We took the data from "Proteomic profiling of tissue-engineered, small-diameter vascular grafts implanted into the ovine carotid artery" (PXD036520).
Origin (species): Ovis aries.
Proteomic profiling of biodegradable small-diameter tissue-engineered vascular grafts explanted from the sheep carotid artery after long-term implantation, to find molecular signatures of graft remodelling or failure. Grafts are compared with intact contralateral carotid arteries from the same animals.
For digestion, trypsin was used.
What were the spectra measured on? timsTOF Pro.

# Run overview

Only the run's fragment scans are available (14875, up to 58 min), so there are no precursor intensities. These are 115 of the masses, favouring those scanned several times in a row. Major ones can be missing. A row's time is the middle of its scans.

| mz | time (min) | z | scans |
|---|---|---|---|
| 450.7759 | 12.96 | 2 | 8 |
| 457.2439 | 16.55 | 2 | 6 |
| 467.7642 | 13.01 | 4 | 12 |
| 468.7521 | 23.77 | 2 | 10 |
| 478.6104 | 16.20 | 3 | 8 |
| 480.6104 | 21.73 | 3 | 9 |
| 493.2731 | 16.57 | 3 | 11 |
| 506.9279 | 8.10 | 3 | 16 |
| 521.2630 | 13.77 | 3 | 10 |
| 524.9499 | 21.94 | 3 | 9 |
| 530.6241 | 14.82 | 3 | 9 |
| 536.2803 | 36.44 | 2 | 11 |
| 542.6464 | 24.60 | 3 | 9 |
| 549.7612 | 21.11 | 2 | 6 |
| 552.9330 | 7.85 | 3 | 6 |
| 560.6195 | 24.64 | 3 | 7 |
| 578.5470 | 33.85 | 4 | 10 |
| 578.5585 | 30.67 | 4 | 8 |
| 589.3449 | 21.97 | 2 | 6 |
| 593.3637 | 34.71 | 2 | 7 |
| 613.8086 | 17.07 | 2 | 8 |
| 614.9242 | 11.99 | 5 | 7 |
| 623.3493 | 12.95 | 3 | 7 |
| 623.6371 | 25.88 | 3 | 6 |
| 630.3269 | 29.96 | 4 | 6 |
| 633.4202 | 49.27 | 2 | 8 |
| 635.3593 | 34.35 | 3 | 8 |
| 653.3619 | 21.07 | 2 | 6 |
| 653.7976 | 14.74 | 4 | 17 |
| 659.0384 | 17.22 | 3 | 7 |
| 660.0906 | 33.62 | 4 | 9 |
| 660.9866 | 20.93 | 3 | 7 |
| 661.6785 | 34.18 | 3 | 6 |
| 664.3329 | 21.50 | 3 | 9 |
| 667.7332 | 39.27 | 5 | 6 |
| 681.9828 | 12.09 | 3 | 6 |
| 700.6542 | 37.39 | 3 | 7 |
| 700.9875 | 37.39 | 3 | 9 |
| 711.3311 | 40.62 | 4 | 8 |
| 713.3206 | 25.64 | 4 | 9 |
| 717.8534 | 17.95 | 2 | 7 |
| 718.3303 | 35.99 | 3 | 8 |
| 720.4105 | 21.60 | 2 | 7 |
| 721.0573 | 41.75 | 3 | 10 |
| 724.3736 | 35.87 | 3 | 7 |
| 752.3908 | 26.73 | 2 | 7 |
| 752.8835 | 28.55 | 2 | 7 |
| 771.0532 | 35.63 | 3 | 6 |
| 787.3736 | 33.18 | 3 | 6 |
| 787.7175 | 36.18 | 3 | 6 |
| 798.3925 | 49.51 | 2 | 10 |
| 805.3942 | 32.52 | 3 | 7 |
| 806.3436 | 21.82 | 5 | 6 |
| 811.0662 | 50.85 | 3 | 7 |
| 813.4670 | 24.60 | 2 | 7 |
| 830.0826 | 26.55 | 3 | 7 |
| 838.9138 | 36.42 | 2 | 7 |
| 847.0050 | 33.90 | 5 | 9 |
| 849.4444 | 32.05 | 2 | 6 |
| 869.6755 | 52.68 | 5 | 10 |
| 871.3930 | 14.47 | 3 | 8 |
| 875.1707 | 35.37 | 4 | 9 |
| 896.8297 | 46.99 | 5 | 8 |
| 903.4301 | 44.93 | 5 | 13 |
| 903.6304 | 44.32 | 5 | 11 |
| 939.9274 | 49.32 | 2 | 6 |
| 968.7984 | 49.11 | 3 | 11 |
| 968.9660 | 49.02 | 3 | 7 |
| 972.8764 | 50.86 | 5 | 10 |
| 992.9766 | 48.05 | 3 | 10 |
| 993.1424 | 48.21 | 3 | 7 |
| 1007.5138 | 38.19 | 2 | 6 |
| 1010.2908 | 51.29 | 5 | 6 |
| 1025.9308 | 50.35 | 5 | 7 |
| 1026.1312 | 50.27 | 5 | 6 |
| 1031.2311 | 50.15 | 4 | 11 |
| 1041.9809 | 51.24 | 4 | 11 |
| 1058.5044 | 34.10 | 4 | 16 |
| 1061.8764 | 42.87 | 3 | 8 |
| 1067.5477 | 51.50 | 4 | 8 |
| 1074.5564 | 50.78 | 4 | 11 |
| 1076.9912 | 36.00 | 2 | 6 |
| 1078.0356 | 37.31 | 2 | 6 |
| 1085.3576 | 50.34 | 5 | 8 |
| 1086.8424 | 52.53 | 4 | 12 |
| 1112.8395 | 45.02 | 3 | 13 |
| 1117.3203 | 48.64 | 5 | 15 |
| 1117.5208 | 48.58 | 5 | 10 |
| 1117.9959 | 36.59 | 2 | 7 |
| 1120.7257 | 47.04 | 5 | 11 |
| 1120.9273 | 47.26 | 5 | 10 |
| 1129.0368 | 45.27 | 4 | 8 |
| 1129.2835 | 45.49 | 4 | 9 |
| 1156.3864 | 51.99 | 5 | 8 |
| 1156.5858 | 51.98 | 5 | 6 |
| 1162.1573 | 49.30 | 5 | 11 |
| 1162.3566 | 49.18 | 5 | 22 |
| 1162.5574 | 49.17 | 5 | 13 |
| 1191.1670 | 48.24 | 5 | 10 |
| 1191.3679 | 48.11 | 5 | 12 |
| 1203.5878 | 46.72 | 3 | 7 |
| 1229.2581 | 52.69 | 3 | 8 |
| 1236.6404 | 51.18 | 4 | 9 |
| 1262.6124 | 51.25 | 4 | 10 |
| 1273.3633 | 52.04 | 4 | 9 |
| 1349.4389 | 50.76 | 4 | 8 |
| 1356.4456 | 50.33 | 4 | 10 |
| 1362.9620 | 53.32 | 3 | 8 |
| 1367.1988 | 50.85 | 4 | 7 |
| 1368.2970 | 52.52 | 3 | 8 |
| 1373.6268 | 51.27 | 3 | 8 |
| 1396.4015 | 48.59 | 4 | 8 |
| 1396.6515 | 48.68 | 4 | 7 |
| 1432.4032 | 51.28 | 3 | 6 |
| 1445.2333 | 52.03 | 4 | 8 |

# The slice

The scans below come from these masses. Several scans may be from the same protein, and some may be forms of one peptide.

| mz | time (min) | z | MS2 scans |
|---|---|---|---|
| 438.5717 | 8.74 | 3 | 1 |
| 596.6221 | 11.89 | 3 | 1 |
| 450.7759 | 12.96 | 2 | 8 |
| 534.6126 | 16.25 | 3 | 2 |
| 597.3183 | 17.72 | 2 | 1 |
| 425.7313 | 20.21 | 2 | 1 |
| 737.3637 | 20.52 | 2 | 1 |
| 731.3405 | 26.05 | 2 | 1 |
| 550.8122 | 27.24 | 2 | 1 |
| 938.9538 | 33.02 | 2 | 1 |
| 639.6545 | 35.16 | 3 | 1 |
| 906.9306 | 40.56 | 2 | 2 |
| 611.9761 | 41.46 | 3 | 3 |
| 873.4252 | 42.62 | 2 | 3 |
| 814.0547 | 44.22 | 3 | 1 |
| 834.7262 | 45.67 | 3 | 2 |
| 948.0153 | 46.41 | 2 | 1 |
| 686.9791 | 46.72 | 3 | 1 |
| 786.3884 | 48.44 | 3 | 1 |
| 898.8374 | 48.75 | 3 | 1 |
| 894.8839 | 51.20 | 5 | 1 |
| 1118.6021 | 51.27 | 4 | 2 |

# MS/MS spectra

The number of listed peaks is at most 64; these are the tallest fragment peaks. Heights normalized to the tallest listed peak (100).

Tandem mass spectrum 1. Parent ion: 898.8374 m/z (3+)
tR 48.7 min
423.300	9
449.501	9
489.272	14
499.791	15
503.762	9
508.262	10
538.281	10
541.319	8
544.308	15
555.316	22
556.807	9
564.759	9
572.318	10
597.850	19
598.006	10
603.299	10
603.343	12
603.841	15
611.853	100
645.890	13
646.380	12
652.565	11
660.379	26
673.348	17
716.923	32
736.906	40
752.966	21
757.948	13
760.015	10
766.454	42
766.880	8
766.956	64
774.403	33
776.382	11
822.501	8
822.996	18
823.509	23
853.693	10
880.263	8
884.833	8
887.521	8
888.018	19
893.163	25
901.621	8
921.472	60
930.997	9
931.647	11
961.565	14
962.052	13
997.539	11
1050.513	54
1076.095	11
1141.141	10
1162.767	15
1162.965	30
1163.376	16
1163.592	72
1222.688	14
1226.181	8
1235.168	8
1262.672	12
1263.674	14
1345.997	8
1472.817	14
Sequences that fit:
1) LLDFIKHNQLPLVIEFTEQTAPK, probability 0.99
Labelled peaks:
mz,ion
423.300,int(LPLV)
489.272,b_4
508.262,int(KHNQ)
544.308,y_5
555.316,b_9^2
603.343,b_10-17^2
603.841,b_10-17^2 isotope
611.853,b_10^2
660.379,b_11^2
673.348,y_6
716.923,b_12^2
736.906,y_13^2
757.948,b_13-17^2
766.454,b_13^2
766.956,b_13^2 isotope
774.403,y_7
822.996,b_14^2
887.521,b_15^2
893.163,prec-17^3
921.472,y_8
1050.513,y_9
1076.095,b_18^2
1163.592,y_10
1222.688,b_10
1226.181,b_21^2
1262.672,y_11
1263.674,y_11 isotope
1472.817,y_13

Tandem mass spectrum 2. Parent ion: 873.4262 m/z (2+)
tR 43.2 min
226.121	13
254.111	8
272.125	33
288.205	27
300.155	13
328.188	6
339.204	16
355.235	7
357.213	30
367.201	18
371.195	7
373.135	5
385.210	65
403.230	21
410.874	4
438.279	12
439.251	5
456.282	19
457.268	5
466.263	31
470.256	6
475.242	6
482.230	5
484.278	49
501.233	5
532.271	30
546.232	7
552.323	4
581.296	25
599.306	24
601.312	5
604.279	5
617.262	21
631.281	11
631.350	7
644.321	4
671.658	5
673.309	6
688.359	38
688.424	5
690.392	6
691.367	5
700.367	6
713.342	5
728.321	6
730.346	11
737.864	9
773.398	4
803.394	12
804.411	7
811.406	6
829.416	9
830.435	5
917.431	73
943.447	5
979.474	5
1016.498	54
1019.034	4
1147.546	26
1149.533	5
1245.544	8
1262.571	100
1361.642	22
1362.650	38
Sequences that fit:
1) EAALVDMVNDGVEDLR, probability 0.99
Labelled peaks:
mz,ion
254.111,b_3-18
272.125,b_3
288.205,y_2
328.188,int(LVD)
355.235,int(AALV)
357.213,a_4
367.201,b_4-18
385.210,b_4
403.230,y_3
456.282,a_5
466.263,b_5-18
484.278,b_5
532.271,y_4
581.296,b_6-18
599.306,b_6
631.350,y_5
688.359,y_6
730.346,b_7
737.864,y_13^2
803.394,y_7
811.406,b_8-18
829.416,b_8
917.431,y_8
943.447,b_9
1016.498,y_9
1147.546,y_10
1245.544,y_11-17
1262.571,y_11
1361.642,y_12

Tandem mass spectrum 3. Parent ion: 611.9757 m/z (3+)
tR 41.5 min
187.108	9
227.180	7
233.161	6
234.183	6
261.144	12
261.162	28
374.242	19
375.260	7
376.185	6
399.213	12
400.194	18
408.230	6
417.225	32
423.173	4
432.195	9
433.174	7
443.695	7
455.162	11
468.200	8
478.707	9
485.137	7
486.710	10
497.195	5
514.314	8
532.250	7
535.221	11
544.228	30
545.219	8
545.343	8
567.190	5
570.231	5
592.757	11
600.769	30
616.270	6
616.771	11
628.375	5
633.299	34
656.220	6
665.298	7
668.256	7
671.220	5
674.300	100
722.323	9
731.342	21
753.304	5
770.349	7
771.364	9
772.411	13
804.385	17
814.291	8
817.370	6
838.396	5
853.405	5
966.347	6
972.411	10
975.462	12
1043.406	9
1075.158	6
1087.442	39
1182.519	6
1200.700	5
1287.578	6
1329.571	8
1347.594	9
Sequences that fit:
1) ILFIFIDSDHTDNQR, probability 0.99
Labelled peaks:
mz,ion
227.180,b_2
261.162,int(LF)
374.242,b_3
376.185,int(FID)
399.213,y_3-18
400.194,y_3-17
408.230,int(FIF)
417.225,y_3
486.710,y_8^2
532.250,y_4
535.221,y_9-18^2
544.228,y_9^2
600.769,y_10^2
616.270,y_5-17
633.299,y_5
665.298,y_11-18^2
674.300,y_11^2
722.323,y_12-17^2
770.349,y_6
804.385,y_13^2
972.411,y_8
1087.442,y_9
1182.519,y_10-18
1329.571,y_11-18
1347.594,y_11

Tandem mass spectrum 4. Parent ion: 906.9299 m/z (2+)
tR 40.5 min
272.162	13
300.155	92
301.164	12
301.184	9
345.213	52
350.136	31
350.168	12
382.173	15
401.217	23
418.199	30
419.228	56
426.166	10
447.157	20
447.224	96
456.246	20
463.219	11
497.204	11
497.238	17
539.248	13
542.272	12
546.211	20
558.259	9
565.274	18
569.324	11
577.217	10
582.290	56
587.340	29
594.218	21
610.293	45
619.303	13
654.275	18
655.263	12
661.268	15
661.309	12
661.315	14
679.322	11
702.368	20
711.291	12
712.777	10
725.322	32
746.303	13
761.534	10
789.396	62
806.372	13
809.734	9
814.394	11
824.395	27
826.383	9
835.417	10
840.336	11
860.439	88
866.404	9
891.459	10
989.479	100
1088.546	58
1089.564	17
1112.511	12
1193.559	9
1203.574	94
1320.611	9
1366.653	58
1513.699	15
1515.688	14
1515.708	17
Sequences that fit:
1) ADLFYDVEASDLETPK, probability 0.99
Labelled peaks:
mz,ion
272.162,a_3
300.155,b_3
345.213,y_3
419.228,a_4
426.166,int(FYD)
447.224,b_4
456.246,y_4-18
539.248,int(DLFY)
569.324,y_5-18
582.290,a_5
587.340,y_5
610.293,b_5
702.368,y_6
725.322,b_6
789.396,y_7
806.372,b_7-18
860.439,y_8
989.479,y_9
1088.546,y_10
1203.574,y_11
1366.653,y_12
1513.699,y_13

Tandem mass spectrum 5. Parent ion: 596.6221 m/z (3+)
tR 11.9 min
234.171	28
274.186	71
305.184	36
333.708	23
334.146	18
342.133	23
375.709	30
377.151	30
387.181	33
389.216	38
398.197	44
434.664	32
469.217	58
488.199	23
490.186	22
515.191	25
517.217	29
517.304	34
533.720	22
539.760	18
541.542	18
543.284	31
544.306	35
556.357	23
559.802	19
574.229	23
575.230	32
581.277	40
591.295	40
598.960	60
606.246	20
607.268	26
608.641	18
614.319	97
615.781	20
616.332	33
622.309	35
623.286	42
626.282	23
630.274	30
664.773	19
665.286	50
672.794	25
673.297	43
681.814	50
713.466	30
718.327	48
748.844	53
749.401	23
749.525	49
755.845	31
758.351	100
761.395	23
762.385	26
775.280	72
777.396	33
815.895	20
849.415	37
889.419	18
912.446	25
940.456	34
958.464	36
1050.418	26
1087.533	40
Sequences that fit:
1) SALRDAYYSEDKDVR, probability 0.99
Labelled peaks:
mz,ion
274.186,y_2
389.216,y_3
517.304,y_4
543.284,b_5
614.319,b_6
623.286,y_10^2
748.844,b_13-18^2
777.396,b_7
912.446,a_8
940.456,b_8

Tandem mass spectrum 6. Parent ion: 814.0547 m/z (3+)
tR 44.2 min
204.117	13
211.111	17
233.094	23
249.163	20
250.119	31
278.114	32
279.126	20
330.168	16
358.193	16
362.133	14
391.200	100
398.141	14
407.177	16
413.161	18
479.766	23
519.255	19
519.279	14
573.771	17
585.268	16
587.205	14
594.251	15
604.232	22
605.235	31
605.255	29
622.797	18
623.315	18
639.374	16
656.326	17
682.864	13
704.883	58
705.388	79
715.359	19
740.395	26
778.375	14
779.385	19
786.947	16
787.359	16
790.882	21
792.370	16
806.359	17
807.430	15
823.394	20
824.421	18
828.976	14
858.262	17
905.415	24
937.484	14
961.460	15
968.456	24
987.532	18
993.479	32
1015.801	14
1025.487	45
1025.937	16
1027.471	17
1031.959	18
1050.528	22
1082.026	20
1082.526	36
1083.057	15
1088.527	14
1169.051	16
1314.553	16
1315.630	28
Sequences that fit:
1) NYINQYSEIAVQMVMHM[Oxidation]QPK, probability 0.90
Labelled peaks:
mz,ion
250.119,a_2
278.114,b_2
330.168,int(SEI)
391.200,b_3
413.161,int(HM[Oxidation]Q)
519.255,y_4
622.797,y_10^2
656.326,y_5
779.385,y_13^2
787.359,y_6
961.460,b_16^2
968.456,y_16^2
993.479,y_17-64^2
1025.487,y_17^2
1082.026,y_18^2
1082.526,y_18^2 isotope
1315.630,y_11

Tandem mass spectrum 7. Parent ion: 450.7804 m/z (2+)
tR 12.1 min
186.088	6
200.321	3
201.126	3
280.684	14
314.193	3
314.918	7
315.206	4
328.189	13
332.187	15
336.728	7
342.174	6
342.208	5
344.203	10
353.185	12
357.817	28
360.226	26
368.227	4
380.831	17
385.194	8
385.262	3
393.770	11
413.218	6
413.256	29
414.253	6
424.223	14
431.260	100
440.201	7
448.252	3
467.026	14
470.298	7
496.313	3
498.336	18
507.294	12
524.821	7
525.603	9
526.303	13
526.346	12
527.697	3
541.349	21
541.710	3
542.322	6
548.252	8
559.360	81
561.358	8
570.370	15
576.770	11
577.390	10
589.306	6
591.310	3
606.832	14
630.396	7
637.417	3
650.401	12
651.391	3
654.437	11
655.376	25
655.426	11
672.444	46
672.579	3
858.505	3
Sequences that fit:
1) DLLKANVK, probability 0.99
Labelled peaks:
mz,ion
186.088,int(AN)
201.126,a_2
328.189,b_6^2
336.728,y_6^2
342.208,b_3
360.226,y_3
413.256,y_4-18
431.260,y_4
470.298,b_4
542.322,y_5-17
559.360,y_5
655.376,b_6
655.426,y_6-17
672.444,y_6

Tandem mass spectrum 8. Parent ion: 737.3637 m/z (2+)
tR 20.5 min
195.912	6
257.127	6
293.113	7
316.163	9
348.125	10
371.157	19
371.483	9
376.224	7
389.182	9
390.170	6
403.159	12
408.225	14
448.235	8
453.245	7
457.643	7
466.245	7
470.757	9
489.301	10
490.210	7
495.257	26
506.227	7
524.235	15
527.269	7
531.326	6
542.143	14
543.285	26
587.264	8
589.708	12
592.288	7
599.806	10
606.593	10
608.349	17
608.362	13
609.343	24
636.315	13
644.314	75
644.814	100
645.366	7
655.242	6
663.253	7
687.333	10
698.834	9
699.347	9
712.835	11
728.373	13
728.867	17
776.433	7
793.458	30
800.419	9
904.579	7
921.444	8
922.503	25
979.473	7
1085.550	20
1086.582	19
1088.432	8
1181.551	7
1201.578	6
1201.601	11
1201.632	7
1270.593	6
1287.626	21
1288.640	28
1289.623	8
Sequences that fit:
1) SVSDYEGKLSNFK, probability 0.99
Labelled peaks:
mz,ion
371.157,b_4-18
408.225,y_3
453.245,y_8-17^2
495.257,y_4
543.285,y_9^2
592.288,y_10-17^2
644.314,y_11^2
644.814,y_11^2 isotope
776.433,y_7-17
793.458,y_7
922.503,y_8
979.473,b_9
1270.593,y_11-17
1287.626,y_11
1288.640,y_11 isotope

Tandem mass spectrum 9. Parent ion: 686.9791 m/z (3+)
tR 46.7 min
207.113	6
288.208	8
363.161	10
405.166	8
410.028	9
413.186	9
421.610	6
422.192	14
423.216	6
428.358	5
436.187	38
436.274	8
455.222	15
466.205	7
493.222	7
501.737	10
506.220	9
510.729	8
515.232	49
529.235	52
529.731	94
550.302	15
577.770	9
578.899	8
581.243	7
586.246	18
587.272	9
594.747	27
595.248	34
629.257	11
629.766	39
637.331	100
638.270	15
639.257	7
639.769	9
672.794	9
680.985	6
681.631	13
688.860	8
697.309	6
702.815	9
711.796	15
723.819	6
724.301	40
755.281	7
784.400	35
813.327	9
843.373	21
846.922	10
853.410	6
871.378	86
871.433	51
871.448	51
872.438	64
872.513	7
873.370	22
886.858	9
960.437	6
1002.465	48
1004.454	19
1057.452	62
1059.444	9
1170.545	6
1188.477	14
Sequences that fit:
1) RHEDGEFWMSFSDFLR, probability 0.99
Labelled peaks:
mz,ion
288.208,y_2
423.216,b_3
436.187,b_7^2
493.222,y_8-17^2
501.737,y_8^2
529.235,b_8^2
550.302,y_4
586.246,b_9-17^2
594.747,b_9^2
595.248,b_5
629.257,b_10-18^2
637.331,y_5
638.270,b_10^2
680.985,prec-18^3
711.796,b_11^2
723.819,y_11-18^2
724.301,b_6
784.400,y_6
843.373,a_7
853.410,y_7-18
871.378,b_7
871.433,y_7
1002.465,y_8
1057.452,b_8
1170.545,y_9-18
1188.477,b_9

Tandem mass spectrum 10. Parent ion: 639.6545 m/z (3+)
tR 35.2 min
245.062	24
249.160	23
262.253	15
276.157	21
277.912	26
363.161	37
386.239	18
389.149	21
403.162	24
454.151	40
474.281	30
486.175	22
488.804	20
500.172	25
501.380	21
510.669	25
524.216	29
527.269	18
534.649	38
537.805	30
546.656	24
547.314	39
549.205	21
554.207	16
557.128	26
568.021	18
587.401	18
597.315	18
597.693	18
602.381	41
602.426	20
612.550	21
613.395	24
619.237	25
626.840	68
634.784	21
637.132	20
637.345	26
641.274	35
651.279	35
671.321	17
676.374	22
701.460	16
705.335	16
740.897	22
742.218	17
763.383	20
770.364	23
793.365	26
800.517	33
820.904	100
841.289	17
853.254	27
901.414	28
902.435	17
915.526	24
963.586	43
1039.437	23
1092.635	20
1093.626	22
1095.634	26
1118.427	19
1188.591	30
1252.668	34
Sequences that fit:
1) IYC[Carbamidomethyl]EVC[Carbamidomethyl]EYVVKEVVK, probability 0.99
Labelled peaks:
mz,ion
249.160,a_2
389.149,int(C[Carbamidomethyl]EV)
537.805,y_9-18^2
602.381,y_5
626.840,y_10^2
676.374,y_11^2
701.460,y_6
740.897,y_12^2
800.517,y_7
820.904,y_13^2
902.435,y_14^2
963.586,y_8
1092.635,y_9
1252.668,y_10

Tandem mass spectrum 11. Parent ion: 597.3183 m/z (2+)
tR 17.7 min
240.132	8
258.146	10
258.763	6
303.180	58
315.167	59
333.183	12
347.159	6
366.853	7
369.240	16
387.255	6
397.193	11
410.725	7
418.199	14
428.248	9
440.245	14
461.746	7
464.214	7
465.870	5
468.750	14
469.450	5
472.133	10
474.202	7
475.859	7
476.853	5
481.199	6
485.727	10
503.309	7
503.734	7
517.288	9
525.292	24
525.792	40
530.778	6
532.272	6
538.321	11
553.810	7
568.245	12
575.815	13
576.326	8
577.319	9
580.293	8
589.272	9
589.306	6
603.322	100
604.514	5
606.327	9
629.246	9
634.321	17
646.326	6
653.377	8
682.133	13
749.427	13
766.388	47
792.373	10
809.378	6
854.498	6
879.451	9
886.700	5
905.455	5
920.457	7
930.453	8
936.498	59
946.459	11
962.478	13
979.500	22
Sequences that fit:
1) [Carbamyl]-TLGLYGKDQR, probability 0.85
Labelled peaks:
mz,ion
240.132,b_2-18
258.146,b_2
303.180,y_2
315.167,b_3
418.199,y_3
428.248,b_4
440.245,y_7^2
464.214,int(YGKD)
468.750,y_8^2
525.292,y_9^2
603.322,y_5
766.388,y_6
936.498,y_8

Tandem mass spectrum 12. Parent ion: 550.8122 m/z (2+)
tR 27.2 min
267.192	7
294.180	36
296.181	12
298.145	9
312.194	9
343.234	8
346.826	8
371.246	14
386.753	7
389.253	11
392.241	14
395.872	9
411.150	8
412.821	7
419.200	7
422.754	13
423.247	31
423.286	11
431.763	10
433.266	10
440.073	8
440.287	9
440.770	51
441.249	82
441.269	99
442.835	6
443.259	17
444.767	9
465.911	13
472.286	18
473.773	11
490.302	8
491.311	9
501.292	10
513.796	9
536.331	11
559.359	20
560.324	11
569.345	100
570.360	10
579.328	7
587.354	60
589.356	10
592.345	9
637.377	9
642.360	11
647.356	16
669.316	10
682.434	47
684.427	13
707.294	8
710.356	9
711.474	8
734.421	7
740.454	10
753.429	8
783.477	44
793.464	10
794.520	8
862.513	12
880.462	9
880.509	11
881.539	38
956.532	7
Sequences that fit:
1) GYPTIKFFK, probability 0.70
2) GYPTLKFFK, probability 0.25
The sequence fits with Ile and with Leu.
Labelled peaks (top candidate):
mz,ion
294.180,y_2
312.194,int(PTI)
343.234,int(TIK)
389.253,int(IKF)
392.241,y_6^2
419.200,b_4
431.763,y_7-18^2
440.287,int(PTIK)
440.770,y_7^2
441.249,y_3
490.302,int(TIKF)
513.796,y_8-17^2
569.345,y_4
587.354,int(PTIKF)
642.360,b_6-18
682.434,y_5
734.421,int(PTIKFF)
783.477,y_6
862.513,y_7-18

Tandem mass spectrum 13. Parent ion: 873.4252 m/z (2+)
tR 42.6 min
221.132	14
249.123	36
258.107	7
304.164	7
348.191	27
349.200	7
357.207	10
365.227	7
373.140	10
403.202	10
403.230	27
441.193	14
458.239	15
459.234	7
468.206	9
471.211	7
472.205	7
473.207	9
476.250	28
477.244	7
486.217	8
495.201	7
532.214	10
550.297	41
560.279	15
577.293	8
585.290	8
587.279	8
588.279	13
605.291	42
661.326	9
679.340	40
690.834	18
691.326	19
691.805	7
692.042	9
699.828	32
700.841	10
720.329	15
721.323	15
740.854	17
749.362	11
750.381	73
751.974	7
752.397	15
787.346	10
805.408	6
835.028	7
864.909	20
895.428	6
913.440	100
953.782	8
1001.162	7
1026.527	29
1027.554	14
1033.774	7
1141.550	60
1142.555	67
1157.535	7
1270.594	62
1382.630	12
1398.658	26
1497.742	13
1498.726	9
Sequences that fit:
1) TFVQEDIYAEFVER, probability 0.99
Labelled peaks:
mz,ion
221.132,a_2
249.123,b_2
258.107,int(QE)
304.164,y_2
348.191,b_3
403.230,y_3
458.239,b_4-18
472.205,int(VQED)
476.250,b_4
486.217,int(QEDI)
550.297,y_4
587.279,b_5-18
605.291,b_5
661.326,y_5-18
679.340,y_5
691.326,y_11-17^2
699.828,y_11^2
720.329,b_6
740.854,y_12-17^2
749.362,y_12^2
750.381,y_6
864.909,prec-17^2
895.428,y_7-18
913.440,y_7
1026.527,y_8
1141.550,y_9
1142.555,y_9 isotope
1270.594,y_10
1398.658,y_11

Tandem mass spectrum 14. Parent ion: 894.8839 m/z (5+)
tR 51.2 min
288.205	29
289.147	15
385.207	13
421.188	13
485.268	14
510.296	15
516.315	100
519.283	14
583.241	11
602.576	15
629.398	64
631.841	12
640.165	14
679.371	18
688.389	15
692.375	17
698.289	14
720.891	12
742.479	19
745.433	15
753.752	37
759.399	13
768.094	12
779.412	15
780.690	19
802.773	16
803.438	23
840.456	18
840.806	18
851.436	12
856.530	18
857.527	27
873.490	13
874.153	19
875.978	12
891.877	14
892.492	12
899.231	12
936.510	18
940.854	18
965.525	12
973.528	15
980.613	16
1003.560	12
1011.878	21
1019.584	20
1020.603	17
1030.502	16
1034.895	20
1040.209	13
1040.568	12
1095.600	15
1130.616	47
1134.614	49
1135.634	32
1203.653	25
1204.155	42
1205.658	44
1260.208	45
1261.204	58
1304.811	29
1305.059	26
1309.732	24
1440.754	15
Sequences that fit:
1) ALPQHLKPFETLLSQNKGGQAFIVGDQISFADYNLLDLLR, probability 0.90
Labelled peaks:
mz,ion
288.205,y_2
385.207,int(IVGD)
510.296,y_8^2
516.315,y_4
629.398,y_5
631.841,b_11^2
688.389,b_12^2
742.479,y_6
753.752,b_21^3
802.773,b_22^3
840.456,b_23^3
856.530,y_7
873.490,b_24^3
892.492,b_25^3
973.528,b_17^2
1019.584,y_8
1040.209,b_29^3
1134.614,y_9
1203.653,b_22^2
1204.155,b_22^2 isotope
1205.658,y_10
1260.208,b_23^2
1309.732,b_24^2

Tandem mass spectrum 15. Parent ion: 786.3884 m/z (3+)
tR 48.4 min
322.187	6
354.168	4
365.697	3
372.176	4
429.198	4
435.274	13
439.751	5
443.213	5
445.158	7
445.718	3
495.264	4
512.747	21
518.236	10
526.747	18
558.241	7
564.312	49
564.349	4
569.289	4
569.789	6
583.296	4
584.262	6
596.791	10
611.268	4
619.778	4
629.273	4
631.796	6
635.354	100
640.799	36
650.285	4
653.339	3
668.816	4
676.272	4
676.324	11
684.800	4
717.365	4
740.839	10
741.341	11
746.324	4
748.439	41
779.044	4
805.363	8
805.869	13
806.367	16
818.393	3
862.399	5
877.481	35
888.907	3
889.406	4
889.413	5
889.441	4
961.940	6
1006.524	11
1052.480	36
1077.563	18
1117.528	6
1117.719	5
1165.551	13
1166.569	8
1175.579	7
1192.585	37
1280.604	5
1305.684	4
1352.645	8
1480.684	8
Sequences that fit:
1) IFDRNADGYIDAEELAEIFR, probability 0.99
Labelled peaks:
mz,ion
322.187,y_2
354.168,int(EEL-18)
372.176,int(EEL)
429.198,int(IDAE)
435.274,y_3
443.213,int(AEEL)
445.158,int(DAEE)
518.236,b_9-17^2
526.747,b_9^2
564.312,y_4
583.296,b_10^2
596.791,y_10^2
631.796,b_11-18^2
635.354,y_5
640.799,b_11^2
653.339,y_11^2
676.324,b_12^2
717.365,b_6
740.839,b_13^2
741.341,b_13^2 isotope
748.439,y_6
805.363,b_14^2
805.869,b_14^2 isotope
806.367,b_14^2 2nd isotope
877.481,y_7
888.907,b_16-17^2
889.406,b_16-17^2 isotope
889.413,b_8
961.940,b_17^2
1006.524,y_8
1052.480,b_9
1077.563,y_9
1165.551,b_10
1175.579,y_10-17
1192.585,y_10
1280.604,b_11
1305.684,y_11
1480.684,b_13

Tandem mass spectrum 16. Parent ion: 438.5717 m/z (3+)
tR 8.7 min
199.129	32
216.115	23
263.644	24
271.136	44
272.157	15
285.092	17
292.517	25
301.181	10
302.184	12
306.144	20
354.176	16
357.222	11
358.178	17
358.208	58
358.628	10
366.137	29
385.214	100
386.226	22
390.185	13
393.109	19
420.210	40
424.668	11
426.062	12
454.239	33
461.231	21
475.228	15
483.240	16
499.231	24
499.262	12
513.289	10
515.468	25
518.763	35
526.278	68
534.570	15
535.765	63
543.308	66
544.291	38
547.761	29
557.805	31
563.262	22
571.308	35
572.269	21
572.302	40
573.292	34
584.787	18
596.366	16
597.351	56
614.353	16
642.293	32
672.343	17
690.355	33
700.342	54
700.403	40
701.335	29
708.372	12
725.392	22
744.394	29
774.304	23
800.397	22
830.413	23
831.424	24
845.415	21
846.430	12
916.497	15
Sequences that fit:
1) RDLWEQKGGPK, probability 0.98
Labelled peaks:
mz,ion
301.181,y_3
357.222,a_3
358.208,y_4
385.214,b_3
535.765,b_9^2
571.308,b_4
614.353,y_6
700.342,b_5
725.392,y_7-18

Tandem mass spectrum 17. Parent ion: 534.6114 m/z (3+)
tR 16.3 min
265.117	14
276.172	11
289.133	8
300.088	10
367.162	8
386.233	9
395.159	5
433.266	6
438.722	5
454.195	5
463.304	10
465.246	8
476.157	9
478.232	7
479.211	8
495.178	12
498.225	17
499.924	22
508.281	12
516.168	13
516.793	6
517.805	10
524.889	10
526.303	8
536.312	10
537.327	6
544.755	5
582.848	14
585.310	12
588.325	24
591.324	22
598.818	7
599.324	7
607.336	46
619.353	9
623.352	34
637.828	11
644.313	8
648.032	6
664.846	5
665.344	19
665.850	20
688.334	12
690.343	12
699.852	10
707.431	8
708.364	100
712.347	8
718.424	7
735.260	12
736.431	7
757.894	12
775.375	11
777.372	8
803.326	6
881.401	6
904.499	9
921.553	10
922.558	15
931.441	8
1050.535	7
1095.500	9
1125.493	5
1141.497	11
Against scan 8, the neutral mass is about 128.10 Da heavier. Shifted by that mass, divided by the ion's charge: that scan's y_3 to 536.312 (y_4 here), y_4 to 623.352 (y_5 here), y_7 to 921.553 (y_8 here), y_9^2 to 607.336 (y_10^2 here), y_11^2 to 708.364 (y_12^2 here).
Sequences that fit:
1) SVSDYEGKLSNFKK, probability 0.99
Labelled peaks:
mz,ion
478.232,int(YEGK)
516.793,y_9-18^2
536.312,y_4
598.818,y_10-17^2
599.324,y_10-17^2 isotope
607.336,y_10^2
623.352,y_5
664.846,y_11^2
699.852,y_12-17^2
708.364,y_12^2
718.424,y_6-18
736.431,y_6
757.894,y_13^2
921.553,y_8

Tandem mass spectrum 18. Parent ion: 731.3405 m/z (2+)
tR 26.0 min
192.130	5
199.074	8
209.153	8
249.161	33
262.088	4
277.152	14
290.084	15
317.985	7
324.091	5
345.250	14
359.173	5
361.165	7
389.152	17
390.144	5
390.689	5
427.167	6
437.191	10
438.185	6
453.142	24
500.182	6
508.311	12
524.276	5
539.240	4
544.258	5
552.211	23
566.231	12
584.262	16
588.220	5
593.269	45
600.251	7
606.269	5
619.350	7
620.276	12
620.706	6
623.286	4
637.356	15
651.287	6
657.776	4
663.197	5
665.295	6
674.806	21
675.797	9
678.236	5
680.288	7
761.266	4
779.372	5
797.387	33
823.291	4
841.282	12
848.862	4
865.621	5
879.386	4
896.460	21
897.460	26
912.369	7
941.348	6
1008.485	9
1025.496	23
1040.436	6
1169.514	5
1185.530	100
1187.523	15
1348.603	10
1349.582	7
Against scan 10, this peptide measures about 455.28 Da lighter. Shifted by that mass, divided by the ion's charge: that scan's y_7 to 345.250 (y_3 here), y_8 to 508.311 (y_4 here), y_9 to 637.356 (y_5 here), y_10 to 797.387 (y_6 here), y_13^2 to 593.269 (y_9^2 here).
Sequences that fit:
1) IYC[Carbamidomethyl]EVC[Carbamidomethyl]EYVVK, probability 0.99
Labelled peaks:
mz,ion
249.161,a_2
262.088,int(C[Carbamidomethyl]E-28)
277.152,b_2
290.084,int(C[Carbamidomethyl]E)
345.250,y_3
389.152,int(C[Carbamidomethyl]EV)
390.689,y_6-17^2
437.191,b_3
453.142,int(YC[Carbamidomethyl]E)
508.311,y_4
552.211,int(YC[Carbamidomethyl]EV)
566.231,b_4
584.262,y_9-18^2
593.269,y_9^2
619.350,y_5-18
637.356,y_5
665.295,b_5
674.806,y_10^2
779.372,y_6-18
797.387,y_6
896.460,y_7
1008.485,y_8-17
1025.496,y_8
1185.530,y_9
1348.603,y_10

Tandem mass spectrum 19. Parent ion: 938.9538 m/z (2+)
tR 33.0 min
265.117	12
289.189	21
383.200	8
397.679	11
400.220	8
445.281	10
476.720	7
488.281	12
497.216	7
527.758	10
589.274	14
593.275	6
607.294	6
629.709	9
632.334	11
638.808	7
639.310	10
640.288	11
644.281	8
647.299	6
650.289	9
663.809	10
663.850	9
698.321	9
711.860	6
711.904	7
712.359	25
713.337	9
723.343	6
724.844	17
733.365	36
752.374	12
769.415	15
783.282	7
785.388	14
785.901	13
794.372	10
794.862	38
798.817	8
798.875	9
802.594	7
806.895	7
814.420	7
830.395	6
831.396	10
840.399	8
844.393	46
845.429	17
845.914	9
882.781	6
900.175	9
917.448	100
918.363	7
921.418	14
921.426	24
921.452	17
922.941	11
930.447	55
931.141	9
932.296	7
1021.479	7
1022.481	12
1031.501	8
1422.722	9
Sequences that fit: no confident match

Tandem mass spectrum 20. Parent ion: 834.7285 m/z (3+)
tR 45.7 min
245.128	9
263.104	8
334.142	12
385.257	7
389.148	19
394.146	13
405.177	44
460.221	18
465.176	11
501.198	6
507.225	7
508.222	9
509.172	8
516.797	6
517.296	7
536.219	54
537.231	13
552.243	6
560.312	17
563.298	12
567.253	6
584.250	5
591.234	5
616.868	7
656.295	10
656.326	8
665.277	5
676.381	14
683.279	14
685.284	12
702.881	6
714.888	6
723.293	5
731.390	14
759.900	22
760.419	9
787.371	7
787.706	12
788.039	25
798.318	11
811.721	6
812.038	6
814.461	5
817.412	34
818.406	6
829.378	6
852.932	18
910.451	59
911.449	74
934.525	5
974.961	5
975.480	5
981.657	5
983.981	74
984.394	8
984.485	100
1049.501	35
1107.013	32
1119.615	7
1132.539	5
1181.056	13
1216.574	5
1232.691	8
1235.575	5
Sequences that fit:
1) AAFDMFDADGGGDISVKELGTVMR, probability 0.99
Labelled peaks:
mz,ion
245.128,y_4-17^2
263.104,int(FD)
334.142,int(AFD)
394.146,int(FDM)
405.177,b_4
508.222,a_5
509.172,int(DMFD)
516.797,y_9^2
517.296,y_9^2 isotope
536.219,b_5
560.312,y_10^2
563.298,y_5
665.277,b_6-18
676.381,y_6
683.279,b_6
702.881,y_13^2
731.390,y_14^2
759.900,y_15^2
787.371,y_22^3
787.706,y_22^3 isotope
788.039,y_22^3 2nd isotope
798.318,b_7
817.412,y_16^2
852.932,y_17^2
910.451,y_18^2
974.961,y_19-18^2
975.480,y_19-17^2
983.981,y_19^2
984.485,y_19^2 isotope
1049.501,y_20^2
1107.013,y_21^2
1119.615,y_10
1232.691,y_11

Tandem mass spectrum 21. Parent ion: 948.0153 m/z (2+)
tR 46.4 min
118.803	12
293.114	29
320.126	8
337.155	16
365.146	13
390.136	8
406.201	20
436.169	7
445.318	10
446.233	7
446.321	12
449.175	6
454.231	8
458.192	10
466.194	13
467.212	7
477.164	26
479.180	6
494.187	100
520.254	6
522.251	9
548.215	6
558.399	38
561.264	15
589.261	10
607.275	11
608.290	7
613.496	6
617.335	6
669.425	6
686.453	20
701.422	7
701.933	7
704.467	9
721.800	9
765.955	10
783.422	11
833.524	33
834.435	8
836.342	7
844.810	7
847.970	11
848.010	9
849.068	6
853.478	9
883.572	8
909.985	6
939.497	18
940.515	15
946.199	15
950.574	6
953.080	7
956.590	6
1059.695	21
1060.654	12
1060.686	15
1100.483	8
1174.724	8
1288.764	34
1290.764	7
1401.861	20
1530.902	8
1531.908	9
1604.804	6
Sequences that fit: no confident match

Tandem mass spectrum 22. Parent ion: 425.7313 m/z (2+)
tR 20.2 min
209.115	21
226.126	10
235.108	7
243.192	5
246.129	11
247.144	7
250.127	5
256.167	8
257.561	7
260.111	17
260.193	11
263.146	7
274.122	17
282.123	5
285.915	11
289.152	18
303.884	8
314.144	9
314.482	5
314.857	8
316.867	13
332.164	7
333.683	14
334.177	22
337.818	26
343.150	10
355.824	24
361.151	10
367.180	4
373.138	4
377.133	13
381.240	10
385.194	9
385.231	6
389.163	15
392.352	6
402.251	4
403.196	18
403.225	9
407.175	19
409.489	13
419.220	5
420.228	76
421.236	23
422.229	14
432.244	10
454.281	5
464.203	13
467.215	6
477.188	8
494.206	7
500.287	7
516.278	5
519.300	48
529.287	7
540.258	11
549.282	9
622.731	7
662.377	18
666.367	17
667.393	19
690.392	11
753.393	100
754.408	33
Sequences that fit:
1) PSFVC[Carbamidomethyl]LK, probability 0.98
Labelled peaks:
mz,ion
260.193,y_2
314.144,b_3-18
332.164,b_3
333.683,y_5^2
334.177,int(SFV)
403.196,y_3-17
407.175,int(FVC[Carbamidomethyl])
420.228,y_3
494.206,int(SFVC[Carbamidomethyl])
519.300,y_4
666.367,y_5
753.393,y_6

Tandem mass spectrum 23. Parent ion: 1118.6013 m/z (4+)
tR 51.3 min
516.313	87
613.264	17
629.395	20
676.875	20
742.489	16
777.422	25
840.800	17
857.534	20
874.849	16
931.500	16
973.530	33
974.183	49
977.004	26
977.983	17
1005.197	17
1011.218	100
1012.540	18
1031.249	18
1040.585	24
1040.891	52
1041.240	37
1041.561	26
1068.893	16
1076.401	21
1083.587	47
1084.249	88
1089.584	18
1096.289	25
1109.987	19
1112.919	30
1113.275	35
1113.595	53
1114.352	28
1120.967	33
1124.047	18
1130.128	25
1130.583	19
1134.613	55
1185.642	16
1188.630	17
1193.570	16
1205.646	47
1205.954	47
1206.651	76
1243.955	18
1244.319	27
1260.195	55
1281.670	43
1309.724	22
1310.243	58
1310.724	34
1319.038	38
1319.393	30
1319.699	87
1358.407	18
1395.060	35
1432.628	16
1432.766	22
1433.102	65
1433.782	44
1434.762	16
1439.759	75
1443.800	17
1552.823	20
Sequences that fit:
1) ALPQHLKPFETLLSQNKGGQAFIVGDQISFADYNLLDLLR with an M+1 precursor, probability 0.70
2) ALPQHLKPFETLLSQNKGGQAFIVGDQ[Deamidated]ISFADYNLLDLLR, probability 0.15
Deamidation and a 13C precursor both add about 1 Da.
Labelled peaks (top candidate):
mz,ion
516.313,y_4
629.395,y_5
676.875,y_11^2
742.489,y_6
973.530,b_17^2
1011.218,b_28^3
1112.919,b_31^3
1130.128,b_21^2
1134.613,y_9
1188.630,y_10-17
1205.646,y_10
1206.651,y_10 isotope
1260.195,b_23^2
1309.724,b_24^2
1319.038,b_36^3
1395.060,b_38^3
1432.766,b_39^3
1433.102,b_39^3 isotope
1439.759,y_12
1552.823,y_13

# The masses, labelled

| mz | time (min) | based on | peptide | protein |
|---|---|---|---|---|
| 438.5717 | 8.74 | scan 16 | RDLWEQKGGPK | LSP1 |
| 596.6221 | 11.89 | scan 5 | SALRDAYYSEDKDVR | MAP1B |
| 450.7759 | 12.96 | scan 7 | DLLKANVK | MDH1 |
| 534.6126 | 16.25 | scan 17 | SVSDYEGKLSNFKK | Protein disulfide-isomerase (A0A835ZYF0) |
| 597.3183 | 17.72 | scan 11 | [Carbamyl]-TLGLYGKDQR | Uncharacterized protein (A0AC11EII5) |
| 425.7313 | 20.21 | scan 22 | PSFVC[Carbamidomethyl]LK | Prosaposin (A0A835ZK16) |
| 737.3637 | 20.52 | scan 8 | SVSDYEGKLSNFK | Protein disulfide-isomerase (A0A835ZYF0) |
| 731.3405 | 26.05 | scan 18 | IYC[Carbamidomethyl]EVC[Carbamidomethyl]EYVVK | Prosaposin (A0A835ZK16) |
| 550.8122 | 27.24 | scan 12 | GYPTIKFFK (I or L uncertain) | Protein disulfide-isomerase (A0A835ZYF0) |
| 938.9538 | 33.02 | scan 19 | no label | - |
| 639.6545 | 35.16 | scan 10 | IYC[Carbamidomethyl]EVC[Carbamidomethyl]EYVVKEVVK | Prosaposin (A0A835ZK16) |
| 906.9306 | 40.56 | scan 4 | ADLFYDVEASDLETPK | Histidine-rich glycoprotein (A0A836AHB6) |
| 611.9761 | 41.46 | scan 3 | ILFIFIDSDHTDNQR | Protein disulfide-isomerase (A0A835ZYF0) |
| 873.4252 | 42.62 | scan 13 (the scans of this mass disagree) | TFVQEDIYAEFVER | ALDH2 |
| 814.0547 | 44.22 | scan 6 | NYINQYSEIAVQMVMHM[Oxidation]QPK | Prosaposin (A0A835ZK16) |
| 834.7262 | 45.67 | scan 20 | AAFDMFDADGGGDISVKELGTVMR | Troponin C, skeletal muscle (A0A6P7ELI4) |
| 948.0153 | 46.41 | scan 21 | no label | - |
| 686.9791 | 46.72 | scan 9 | RHEDGEFWMSFSDFLR | Calpain-2 catalytic subunit (A0A6P3CWW1) |
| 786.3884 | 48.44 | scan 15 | IFDRNADGYIDAEELAEIFR | Troponin C, skeletal muscle (A0A6P7ELI4) |
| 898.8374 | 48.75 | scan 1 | LLDFIKHNQLPLVIEFTEQTAPK | Protein disulfide-isomerase (A0A835ZYF0) |
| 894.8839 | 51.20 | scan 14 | ALPQHLKPFETLLSQNKGGQAFIVGDQISFADYNLLDLLR | Uncharacterized protein (A0AC11EII5) |
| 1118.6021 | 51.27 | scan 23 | ALPQHLKPFETLLSQNKGGQAFIVGDQISFADYNLLDLLR with an M+1 precursor (uncertain) | Uncharacterized protein (A0AC11EII5) |

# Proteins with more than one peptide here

- Scans 1, 3, 8, 12 and 17: 5 peptides of Protein disulfide-isomerase (JEQ12_002549, A0A835ZYF0). These scans cover residues 100-108, 227-249, 266-279 and 288-302 of its 813 residues.
- Scans 2, 11, 14 and 23: 3 peptides of Uncharacterized protein (LOC105607169, A0AC11EII5). These scans cover residues 129-154 and 175-214 of its 263 residues.
- Scans 6, 10, 18 and 22: 4 peptides of Prosaposin (JEQ12_012959, A0A835ZK16). These scans cover residues 244-263, 314-328 and 473-479 of its 525 residues.
- Scans 15 and 20: 2 peptides of Troponin C, skeletal muscle (JEQ12_004693, A0A6P7ELI4). These scans cover residues 24-47 and 104-123 of its 162 residues.